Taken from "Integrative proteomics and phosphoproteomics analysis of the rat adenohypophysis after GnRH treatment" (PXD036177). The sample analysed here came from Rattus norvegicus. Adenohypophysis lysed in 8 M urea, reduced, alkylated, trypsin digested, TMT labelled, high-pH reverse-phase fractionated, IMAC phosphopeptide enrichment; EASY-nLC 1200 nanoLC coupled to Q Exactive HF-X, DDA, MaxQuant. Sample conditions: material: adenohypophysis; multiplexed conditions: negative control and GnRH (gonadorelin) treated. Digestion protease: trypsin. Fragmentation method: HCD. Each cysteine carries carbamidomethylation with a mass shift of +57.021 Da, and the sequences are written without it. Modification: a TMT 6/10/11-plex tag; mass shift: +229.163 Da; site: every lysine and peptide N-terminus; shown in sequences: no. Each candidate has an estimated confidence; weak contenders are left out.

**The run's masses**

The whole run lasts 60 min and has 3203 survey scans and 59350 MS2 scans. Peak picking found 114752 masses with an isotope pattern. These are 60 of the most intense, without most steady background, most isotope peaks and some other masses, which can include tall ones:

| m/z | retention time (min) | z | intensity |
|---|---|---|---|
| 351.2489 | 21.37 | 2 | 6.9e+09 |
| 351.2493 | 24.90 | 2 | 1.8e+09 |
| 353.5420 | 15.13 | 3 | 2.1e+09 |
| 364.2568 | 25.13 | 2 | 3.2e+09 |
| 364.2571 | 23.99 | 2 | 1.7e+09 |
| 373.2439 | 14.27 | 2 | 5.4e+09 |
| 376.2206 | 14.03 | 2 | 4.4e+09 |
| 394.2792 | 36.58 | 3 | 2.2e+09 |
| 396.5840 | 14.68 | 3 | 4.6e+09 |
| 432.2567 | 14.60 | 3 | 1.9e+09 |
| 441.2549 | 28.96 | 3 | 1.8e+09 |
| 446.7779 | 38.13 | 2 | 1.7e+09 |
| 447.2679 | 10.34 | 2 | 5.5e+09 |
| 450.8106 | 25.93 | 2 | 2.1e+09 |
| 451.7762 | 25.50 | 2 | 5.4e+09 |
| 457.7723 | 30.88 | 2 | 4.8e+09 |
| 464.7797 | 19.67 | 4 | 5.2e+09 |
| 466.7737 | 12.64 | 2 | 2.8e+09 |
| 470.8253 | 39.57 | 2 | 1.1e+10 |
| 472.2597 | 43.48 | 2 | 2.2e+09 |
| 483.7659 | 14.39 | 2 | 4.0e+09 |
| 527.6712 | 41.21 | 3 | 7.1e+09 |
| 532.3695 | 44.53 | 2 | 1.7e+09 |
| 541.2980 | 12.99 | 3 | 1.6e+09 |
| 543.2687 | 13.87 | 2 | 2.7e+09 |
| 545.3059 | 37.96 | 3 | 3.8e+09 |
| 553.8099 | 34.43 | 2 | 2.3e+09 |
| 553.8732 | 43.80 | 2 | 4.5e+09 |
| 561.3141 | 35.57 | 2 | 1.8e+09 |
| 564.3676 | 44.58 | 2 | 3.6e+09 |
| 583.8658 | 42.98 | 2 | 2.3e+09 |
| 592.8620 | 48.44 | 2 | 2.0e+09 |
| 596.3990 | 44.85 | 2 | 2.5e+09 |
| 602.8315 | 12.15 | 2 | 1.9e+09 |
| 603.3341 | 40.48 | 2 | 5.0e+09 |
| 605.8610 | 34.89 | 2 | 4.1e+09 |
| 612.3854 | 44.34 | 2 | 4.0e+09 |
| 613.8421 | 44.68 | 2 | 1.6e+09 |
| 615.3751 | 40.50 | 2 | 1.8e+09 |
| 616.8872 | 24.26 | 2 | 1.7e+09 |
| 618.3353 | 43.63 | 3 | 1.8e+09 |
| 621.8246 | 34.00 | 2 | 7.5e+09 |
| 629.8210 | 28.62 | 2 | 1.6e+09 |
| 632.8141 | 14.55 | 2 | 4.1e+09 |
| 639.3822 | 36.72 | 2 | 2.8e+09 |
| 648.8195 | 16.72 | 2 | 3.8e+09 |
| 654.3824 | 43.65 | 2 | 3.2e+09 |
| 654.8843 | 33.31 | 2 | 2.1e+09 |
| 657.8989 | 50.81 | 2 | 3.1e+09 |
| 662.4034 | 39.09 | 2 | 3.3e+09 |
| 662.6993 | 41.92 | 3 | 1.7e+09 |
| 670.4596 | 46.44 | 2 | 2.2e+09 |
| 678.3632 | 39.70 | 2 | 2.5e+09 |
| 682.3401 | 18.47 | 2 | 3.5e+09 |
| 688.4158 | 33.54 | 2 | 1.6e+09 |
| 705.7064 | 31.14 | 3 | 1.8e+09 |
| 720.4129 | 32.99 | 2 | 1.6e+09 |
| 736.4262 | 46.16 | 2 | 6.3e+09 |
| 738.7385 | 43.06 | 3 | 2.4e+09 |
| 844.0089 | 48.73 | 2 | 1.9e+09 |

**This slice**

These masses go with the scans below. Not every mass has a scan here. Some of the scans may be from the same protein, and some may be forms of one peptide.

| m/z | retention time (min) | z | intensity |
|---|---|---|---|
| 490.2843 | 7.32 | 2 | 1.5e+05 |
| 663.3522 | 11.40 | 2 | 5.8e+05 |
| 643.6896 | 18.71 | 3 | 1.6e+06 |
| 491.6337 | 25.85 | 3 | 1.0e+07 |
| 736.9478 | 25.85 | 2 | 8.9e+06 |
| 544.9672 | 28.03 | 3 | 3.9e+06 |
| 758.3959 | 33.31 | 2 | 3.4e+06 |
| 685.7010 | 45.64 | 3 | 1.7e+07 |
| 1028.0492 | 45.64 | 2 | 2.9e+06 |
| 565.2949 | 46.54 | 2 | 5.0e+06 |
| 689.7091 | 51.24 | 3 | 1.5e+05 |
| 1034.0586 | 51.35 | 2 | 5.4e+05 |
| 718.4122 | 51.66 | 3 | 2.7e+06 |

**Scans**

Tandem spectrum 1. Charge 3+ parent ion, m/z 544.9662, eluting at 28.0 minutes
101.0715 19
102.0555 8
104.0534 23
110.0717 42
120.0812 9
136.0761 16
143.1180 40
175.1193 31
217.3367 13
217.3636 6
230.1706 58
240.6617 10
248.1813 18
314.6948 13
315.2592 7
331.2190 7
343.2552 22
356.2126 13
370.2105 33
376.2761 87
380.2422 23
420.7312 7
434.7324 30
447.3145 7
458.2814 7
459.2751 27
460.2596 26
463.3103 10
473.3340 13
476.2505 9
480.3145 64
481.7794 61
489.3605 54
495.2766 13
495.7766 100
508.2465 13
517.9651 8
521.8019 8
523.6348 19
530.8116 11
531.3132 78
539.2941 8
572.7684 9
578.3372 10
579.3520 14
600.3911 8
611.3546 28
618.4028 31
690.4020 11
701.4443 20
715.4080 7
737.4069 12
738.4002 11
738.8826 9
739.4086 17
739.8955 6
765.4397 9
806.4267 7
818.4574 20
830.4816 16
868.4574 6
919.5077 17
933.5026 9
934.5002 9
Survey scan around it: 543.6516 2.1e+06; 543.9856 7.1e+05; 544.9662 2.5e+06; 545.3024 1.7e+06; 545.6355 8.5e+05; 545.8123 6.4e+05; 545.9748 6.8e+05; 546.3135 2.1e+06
What each peak is: 101.0715 imm. Q, 102.0555 imm. E, 104.0534 imm. M, 110.0717 imm. H, 230.1706 whole tag, 240.6617 b2++, 315.2592 a1, 343.2552 b1, 370.2105 b4++, 376.2761 y1, 434.7324 b5++, 480.3145 b2, 489.3605 y2, 508.2465 b6++, 523.6348 p-CH4SO+++, 539.2941 p-NH3+++, 572.7684 b7++, 600.3911 y3-H2O, 611.3546 b3, 618.4028 y3, 701.4443 y4-CH4SO, 739.4086 b4, 765.4397 y4, 830.4816 y5-CH4SO, 868.4574 b5
Peptide call: IHMQEM(+15.99)ELK
Confidence: almost certain
From: RALBP1 associated Eps domain containing 1 (Reps1, A0ABK0LDV5)

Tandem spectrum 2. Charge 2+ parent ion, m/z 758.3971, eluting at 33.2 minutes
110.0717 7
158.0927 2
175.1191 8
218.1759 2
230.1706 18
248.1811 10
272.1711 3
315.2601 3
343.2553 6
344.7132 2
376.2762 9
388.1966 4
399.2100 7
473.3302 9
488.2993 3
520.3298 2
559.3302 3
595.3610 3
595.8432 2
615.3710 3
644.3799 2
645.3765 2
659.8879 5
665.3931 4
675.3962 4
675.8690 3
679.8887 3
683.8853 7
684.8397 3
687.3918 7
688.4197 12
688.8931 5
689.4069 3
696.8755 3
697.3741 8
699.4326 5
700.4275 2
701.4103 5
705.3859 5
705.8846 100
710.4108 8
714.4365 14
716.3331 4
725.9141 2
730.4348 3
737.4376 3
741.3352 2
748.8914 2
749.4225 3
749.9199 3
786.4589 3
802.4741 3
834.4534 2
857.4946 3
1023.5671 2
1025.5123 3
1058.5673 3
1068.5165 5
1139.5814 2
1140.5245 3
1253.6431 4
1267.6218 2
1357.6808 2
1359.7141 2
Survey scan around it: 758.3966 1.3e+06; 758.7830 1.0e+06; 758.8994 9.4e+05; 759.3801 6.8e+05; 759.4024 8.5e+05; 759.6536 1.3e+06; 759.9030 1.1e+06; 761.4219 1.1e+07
What each peak is: -
Peptide call: no peptide assigned

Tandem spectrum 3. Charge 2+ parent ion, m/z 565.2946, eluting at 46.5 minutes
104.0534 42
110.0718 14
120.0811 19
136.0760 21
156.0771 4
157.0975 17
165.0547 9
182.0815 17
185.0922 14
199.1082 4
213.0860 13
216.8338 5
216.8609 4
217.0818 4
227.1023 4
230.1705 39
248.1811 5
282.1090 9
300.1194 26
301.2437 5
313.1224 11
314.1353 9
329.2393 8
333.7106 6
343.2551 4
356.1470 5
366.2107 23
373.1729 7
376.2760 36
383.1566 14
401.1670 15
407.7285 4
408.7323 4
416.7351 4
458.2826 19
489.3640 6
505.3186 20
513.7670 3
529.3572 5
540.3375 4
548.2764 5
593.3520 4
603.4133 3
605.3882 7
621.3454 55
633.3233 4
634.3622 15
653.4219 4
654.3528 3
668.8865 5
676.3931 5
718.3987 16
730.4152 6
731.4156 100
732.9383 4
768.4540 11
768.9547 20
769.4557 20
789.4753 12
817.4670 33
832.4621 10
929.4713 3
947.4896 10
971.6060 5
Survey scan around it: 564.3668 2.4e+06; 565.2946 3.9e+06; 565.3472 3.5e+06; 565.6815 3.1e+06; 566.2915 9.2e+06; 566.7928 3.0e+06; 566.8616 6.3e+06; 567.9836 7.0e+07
What each peak is: 104.0534 imm. M, 136.0760 imm. Y, 182.0815 y1, 230.1705 whole tag, 301.2437 a1, 313.1224 y2, 329.2393 b1, 458.2826 b2, 593.3520 a3, 621.3454 b3, 718.3987 b4, 789.4753 a5, 817.4670 b5
Peptide call: VEYPVMY
Confidence: almost certain
From: Microsomal glutathione S-transferase 3 (Mgst3, D4ADS4)

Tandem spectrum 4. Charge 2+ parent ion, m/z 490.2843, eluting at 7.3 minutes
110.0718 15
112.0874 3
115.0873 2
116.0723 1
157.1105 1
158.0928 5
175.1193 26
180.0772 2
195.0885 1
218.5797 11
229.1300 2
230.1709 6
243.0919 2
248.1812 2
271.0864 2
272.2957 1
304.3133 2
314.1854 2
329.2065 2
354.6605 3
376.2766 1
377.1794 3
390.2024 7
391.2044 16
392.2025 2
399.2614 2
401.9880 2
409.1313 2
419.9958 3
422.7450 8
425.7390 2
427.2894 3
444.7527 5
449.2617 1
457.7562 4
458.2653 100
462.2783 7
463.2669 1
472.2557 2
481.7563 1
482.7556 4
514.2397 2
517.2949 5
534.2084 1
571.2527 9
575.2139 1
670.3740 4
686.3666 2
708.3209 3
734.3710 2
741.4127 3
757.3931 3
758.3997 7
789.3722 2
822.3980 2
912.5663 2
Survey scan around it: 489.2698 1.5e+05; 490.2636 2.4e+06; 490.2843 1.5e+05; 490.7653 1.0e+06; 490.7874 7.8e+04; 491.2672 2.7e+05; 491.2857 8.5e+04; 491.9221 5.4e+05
What each peak is: -
Peptide call: unassigned

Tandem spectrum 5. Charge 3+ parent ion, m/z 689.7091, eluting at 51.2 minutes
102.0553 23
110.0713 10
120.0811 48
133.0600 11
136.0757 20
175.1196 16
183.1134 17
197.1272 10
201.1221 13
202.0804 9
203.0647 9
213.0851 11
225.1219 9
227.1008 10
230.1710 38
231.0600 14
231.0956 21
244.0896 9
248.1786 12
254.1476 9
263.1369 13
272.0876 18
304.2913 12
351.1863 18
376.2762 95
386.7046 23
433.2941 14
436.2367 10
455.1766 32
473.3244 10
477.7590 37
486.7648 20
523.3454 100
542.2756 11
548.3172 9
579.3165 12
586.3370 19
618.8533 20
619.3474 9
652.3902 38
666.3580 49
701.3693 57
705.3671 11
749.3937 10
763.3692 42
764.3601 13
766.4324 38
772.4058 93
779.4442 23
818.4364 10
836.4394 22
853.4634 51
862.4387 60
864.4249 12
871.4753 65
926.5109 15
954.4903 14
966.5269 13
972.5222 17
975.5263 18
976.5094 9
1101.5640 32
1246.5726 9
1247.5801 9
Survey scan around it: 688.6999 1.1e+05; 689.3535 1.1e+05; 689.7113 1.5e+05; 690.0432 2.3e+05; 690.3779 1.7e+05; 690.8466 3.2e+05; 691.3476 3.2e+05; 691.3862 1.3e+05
What each peak is: 102.0553 imm. E, 120.0811 imm. F, 183.1134 internal VT-H2O, 201.1221 internal VT, 230.1710 whole tag, 376.2762 y1, 523.3454 y2, 586.3370 b3, 652.3902 y3, 701.3693 b4, 766.4324 y4, 772.4058 b5, 836.4394 y5-NH3, 853.4634 y5, 871.4753 b6, 972.5222 b7, 1101.5640 b8
Peptide call: DLQDAVTELSNEFK
Confidence: almost certain
From: FYVE and coiled-coil domain-containing protein 1 (Fyco1, D3Z9D2)

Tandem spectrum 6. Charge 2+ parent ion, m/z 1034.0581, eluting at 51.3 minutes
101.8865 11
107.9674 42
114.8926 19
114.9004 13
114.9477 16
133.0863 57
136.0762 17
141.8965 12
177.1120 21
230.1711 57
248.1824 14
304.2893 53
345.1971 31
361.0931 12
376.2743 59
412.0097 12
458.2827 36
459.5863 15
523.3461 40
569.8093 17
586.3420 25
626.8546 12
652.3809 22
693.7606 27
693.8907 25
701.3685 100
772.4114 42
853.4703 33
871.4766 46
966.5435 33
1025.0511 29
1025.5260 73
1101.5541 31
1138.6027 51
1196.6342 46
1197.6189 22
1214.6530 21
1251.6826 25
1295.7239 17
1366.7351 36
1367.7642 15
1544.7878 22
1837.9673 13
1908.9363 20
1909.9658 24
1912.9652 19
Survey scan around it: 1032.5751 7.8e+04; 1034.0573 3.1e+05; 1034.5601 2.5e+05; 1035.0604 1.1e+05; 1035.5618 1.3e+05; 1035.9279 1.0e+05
Same neutral mass as scan 5, in a different charge state and at about the same time. Shared peaks include that scan's b4, b5, b6, b8, y1, y2, y3 and y5.
What each peak is: 230.1711 whole tag, 345.1971 b1, 376.2743 y1, 458.2827 b2, 523.3461 y2, 586.3420 b3, 652.3809 y3, 701.3685 b4, 772.4114 b5, 853.4703 y5, 871.4766 b6, 966.5435 y6, 1025.0511 p-H2O++, 1025.5260 p-NH3++, 1101.5541 b8, 1196.6342 y8, 1197.6189 b9-NH3, 1214.6530 b9, 1295.7239 y9, 1366.7351 y10, 1544.7878 b12
Peptide call: DLQDAVTELSNEFK
Confidence: almost certain
From: FYVE and coiled-coil domain-containing protein 1 (Fyco1, D3Z9D2)

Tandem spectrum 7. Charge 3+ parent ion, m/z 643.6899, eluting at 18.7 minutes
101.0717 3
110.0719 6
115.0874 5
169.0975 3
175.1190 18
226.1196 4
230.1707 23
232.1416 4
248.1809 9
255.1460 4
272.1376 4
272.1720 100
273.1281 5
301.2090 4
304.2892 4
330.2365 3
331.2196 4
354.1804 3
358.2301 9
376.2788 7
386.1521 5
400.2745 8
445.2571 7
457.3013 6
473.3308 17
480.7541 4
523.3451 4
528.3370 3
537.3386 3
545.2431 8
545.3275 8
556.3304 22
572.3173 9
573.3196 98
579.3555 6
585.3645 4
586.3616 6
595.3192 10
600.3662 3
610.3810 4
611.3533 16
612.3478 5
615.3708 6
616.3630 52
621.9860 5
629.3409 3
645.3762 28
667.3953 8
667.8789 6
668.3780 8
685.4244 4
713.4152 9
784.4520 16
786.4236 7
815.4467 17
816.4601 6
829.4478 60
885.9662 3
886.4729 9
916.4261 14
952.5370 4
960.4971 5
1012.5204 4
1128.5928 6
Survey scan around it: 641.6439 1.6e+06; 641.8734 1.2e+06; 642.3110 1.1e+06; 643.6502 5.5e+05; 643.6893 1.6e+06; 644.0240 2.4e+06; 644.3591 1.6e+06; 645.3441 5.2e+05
What each peak is: 101.0717 imm. Q, 175.1190 y1, 230.1707 whole tag, 255.1460 y2-NH3, 272.1720 y2, 330.2365 a1, 358.2301 b1, 457.3013 b2, 480.7541 y8-NH3++, 585.3645 b3, 595.3192 y5, 667.8789 b11++, 668.3780 b11++ iso1, 685.4244 a5, 713.4152 b5, 784.4520 b6, 786.4236 y15++, 829.4478 b14++, 952.5370 b8, 960.4971 y8-NH3, 1128.5928 y10-NH3
Peptide call: QVQGAAPAPERPPEPR
Confidence: almost certain
From: Rho GTPase activating protein 32 (Arhgap32, A0ABK0LN08)

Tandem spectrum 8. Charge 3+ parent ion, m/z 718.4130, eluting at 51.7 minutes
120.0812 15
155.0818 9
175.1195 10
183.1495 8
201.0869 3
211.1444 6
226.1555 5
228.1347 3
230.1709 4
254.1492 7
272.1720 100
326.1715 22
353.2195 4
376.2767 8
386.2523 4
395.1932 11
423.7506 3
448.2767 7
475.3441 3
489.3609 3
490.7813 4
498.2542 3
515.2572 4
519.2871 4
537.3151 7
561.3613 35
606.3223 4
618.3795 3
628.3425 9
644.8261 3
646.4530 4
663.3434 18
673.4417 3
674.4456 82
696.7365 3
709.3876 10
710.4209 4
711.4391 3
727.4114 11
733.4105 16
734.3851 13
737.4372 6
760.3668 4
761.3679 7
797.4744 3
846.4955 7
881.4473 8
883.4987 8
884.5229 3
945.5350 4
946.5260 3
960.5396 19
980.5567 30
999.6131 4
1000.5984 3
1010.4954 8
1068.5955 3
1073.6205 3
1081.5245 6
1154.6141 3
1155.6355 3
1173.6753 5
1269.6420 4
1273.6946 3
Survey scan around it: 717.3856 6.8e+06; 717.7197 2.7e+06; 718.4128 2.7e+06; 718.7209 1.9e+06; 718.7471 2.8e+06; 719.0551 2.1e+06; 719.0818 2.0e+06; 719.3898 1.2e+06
What each peak is: 120.0812 imm. F, 155.0818 internal PG, 175.1195 y1, 183.1495 internal IP-CO, 211.1444 internal IP, 230.1709 whole tag, 254.1492 internal PGV, 272.1720 y2, 326.1715 internal PLD, 353.2195 internal PGVV, 448.2767 b2, 490.7813 y9++, 515.2572 y4, 561.3613 b3, 628.3425 y5, 646.4530 a4, 674.4456 b4, 727.4114 y6, 883.4987 y8, 980.5567 y9, 999.6131 b7, 1154.6141 y11, 1173.6753 b9, 1269.6420 y12
Peptide call: AFLIPLDSSPGVVLQDPR
Confidence: almost certain
From: Zinc finger CCCH type containing 6 (Predicted) (Zc3h6, A6HQ43)
Probable second peptide in the scan: LGFADLNLAEFAGSGSTVR, charge 3, m/z 718.72; its peaks: 519.2871 y5, 606.3223 y6, 618.3795 b4, 663.3434 y7, 733.4105 b5, 734.3851 y8, 846.4955 b6, 881.4473 y9, 960.5396 b7, 1010.4954 y10, 1073.6205 b8, 1081.5245 y11, 1273.6946 b10

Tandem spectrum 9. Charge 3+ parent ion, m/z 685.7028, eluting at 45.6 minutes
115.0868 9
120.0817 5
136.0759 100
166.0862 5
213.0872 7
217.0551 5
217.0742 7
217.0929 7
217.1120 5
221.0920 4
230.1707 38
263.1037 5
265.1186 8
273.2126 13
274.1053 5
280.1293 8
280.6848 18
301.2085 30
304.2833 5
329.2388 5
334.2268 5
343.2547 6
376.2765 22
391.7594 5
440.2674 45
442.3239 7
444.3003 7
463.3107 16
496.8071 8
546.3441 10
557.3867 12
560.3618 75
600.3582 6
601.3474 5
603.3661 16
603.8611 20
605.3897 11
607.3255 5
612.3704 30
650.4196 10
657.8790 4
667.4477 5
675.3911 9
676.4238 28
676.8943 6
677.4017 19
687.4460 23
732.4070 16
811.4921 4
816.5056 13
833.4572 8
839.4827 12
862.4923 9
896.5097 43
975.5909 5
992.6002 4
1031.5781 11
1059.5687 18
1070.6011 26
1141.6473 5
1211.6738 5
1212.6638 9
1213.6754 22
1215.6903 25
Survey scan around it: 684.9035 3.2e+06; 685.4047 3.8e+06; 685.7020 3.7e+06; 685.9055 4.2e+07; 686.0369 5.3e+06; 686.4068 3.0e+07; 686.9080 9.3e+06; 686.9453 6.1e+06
What each peak is: 136.0759 imm. Y, 213.0872 internal DP, 221.0920 internal YG, 230.1707 whole tag, 265.1186 internal YT, 274.1053 internal TGD, 280.6848 y3++, 329.2388 b1, 376.2765 y1, 442.3239 b2, 463.3107 y2, 560.3618 y3, 605.3897 b3, 675.3911 y4, 676.4238 b4, 732.4070 y5, 811.4921 a5, 833.4572 y6, 839.4827 b5, 896.5097 b6, 1031.5781 a7, 1059.5687 b7
Peptide call: VLYAYGYYTGDPSK
Confidence: almost certain
From: Microsomal glutathione S-transferase 3 (Mgst3, D4ADS4)

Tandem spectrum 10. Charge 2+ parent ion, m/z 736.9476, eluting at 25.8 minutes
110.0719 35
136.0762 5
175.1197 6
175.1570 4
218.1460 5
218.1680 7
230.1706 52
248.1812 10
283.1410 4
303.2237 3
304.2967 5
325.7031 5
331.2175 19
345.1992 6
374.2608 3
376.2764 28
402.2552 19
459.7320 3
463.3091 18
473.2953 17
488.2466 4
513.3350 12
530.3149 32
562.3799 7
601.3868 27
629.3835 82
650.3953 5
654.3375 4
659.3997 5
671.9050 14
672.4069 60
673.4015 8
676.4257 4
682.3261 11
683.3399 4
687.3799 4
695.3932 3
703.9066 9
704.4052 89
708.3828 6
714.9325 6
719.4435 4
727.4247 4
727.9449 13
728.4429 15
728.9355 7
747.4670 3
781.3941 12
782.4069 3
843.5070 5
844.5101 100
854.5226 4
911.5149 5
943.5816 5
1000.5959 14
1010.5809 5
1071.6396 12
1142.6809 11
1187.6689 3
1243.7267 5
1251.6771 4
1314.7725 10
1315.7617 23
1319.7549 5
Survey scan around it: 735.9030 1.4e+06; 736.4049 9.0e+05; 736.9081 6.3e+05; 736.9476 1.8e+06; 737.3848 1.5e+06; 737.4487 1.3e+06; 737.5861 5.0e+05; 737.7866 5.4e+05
What each peak is: 230.1706 whole tag, 283.1410 internal PAN, 303.2237 a1, 331.2175 b1, 374.2608 a2, 376.2764 y1, 402.2552 b2, 463.3091 y2, 473.2953 b3, 530.3149 b4, 562.3799 y3, 601.3868 a5, 629.3835 b5, 659.3997 y4-NH3, 676.4257 y4, 727.9449 p-H2O++, 728.4429 p-NH3++, 747.4670 y5, 844.5101 y6, 911.5149 b8, 943.5816 y7, 1000.5959 y8, 1010.5809 b9, 1071.6396 y9, 1142.6809 y10
Peptide call: TAAGVPANVSK
Confidence: almost certain
From: RALBP1 associated Eps domain containing 1 (Reps1, A0ABK0LDV5)

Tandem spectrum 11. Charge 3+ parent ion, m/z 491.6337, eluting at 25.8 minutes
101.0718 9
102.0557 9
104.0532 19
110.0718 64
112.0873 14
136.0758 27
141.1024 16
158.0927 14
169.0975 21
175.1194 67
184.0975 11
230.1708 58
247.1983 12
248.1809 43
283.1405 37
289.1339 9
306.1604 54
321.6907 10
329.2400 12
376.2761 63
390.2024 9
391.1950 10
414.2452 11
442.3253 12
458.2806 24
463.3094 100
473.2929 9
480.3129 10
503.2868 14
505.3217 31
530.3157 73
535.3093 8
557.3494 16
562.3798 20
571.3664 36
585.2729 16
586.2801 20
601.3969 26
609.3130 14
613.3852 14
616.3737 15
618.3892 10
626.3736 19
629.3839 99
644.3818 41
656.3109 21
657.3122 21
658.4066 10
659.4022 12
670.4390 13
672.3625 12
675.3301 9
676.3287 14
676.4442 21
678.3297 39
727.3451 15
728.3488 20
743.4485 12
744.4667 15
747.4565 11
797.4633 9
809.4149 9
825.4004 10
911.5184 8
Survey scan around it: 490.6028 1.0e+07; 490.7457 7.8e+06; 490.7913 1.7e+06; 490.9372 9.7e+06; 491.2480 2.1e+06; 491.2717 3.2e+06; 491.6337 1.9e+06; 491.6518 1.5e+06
Same neutral mass as scan 10, at another charge and at about the same time. The peaks in common include scan 10's b3, b4, b5, b8, y1, y2, y3 and y5.
What each peak is: 230.1708 whole tag, 283.1405 internal PAN, 376.2761 y1, 414.2452 y6-NH3++, 463.3094 y2, 473.2929 b3, 530.3157 b4, 562.3798 y3, 629.3839 b5, 658.4066 y4-H2O, 747.4565 y5, 911.5184 b8
Peptide call: TAAGVPANVSK
Confidence: almost certain
From: RALBP1 associated Eps domain containing 1 (Reps1, A0ABK0LDV5)
Probable second peptide in the scan: IDVSVAAGHTDR, charge 3, m/z 490.60; its peaks: 175.1194 y1, 391.1950 y3, 458.2806 b2, 557.3494 b3, 585.2729 y5, 644.3818 b4, 656.3109 y6, 727.3451 y7, 743.4485 b5

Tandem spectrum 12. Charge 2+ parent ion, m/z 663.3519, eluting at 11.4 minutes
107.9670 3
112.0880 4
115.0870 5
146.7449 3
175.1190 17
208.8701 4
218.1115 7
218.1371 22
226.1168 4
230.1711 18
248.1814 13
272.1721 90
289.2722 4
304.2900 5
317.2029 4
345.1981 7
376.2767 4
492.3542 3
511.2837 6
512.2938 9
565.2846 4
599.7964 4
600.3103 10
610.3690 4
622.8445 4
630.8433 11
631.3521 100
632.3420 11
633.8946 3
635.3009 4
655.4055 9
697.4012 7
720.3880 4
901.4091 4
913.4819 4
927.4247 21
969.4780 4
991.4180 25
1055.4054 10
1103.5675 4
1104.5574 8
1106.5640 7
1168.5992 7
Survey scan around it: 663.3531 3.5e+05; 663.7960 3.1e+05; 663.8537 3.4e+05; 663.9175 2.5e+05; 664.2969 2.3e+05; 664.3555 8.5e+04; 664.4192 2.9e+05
What each peak is: -
Peptide call: unassigned

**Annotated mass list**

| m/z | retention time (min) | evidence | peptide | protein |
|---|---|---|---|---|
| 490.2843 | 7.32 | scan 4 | unassigned | - |
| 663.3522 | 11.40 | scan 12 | unassigned | - |
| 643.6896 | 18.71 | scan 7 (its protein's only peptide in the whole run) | QVQGAAPAPERPPEPR | Arhgap32 (rests on one peptide) |
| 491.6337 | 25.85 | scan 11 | TAAGVPANVSK | Reps1 |
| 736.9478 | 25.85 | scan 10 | TAAGVPANVSK | Reps1 |
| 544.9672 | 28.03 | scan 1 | IHMQEM(+15.99)ELK | Reps1 |
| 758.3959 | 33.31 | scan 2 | unassigned | - |
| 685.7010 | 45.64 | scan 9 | VLYAYGYYTGDPSK | Mgst3 |
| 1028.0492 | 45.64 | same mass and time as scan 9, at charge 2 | VLYAYGYYTGDPSK | Mgst3 |
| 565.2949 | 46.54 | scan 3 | VEYPVMY | Mgst3 |
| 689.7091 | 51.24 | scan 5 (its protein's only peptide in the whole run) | DLQDAVTELSNEFK | Fyco1 (rests on one peptide) |
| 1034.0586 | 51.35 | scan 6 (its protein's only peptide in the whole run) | DLQDAVTELSNEFK | Fyco1 (rests on one peptide) |
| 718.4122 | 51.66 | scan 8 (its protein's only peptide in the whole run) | AFLIPLDSSPGVVLQDPR | Zc3h6 (rests on one peptide) |

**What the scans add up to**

- Scans 1, 10 and 11: 2 peptides of RALBP1 associated Eps domain containing 1 (Reps1, A0ABK0LDV5). These scans cover residues 463-471 and 681-691 of its 796 residues.
- Scans 3 and 9: 2 peptides of Microsomal glutathione S-transferase 3 (Mgst3, D4ADS4). These scans cover residues 107-113 and 167-180 of its 221 residues.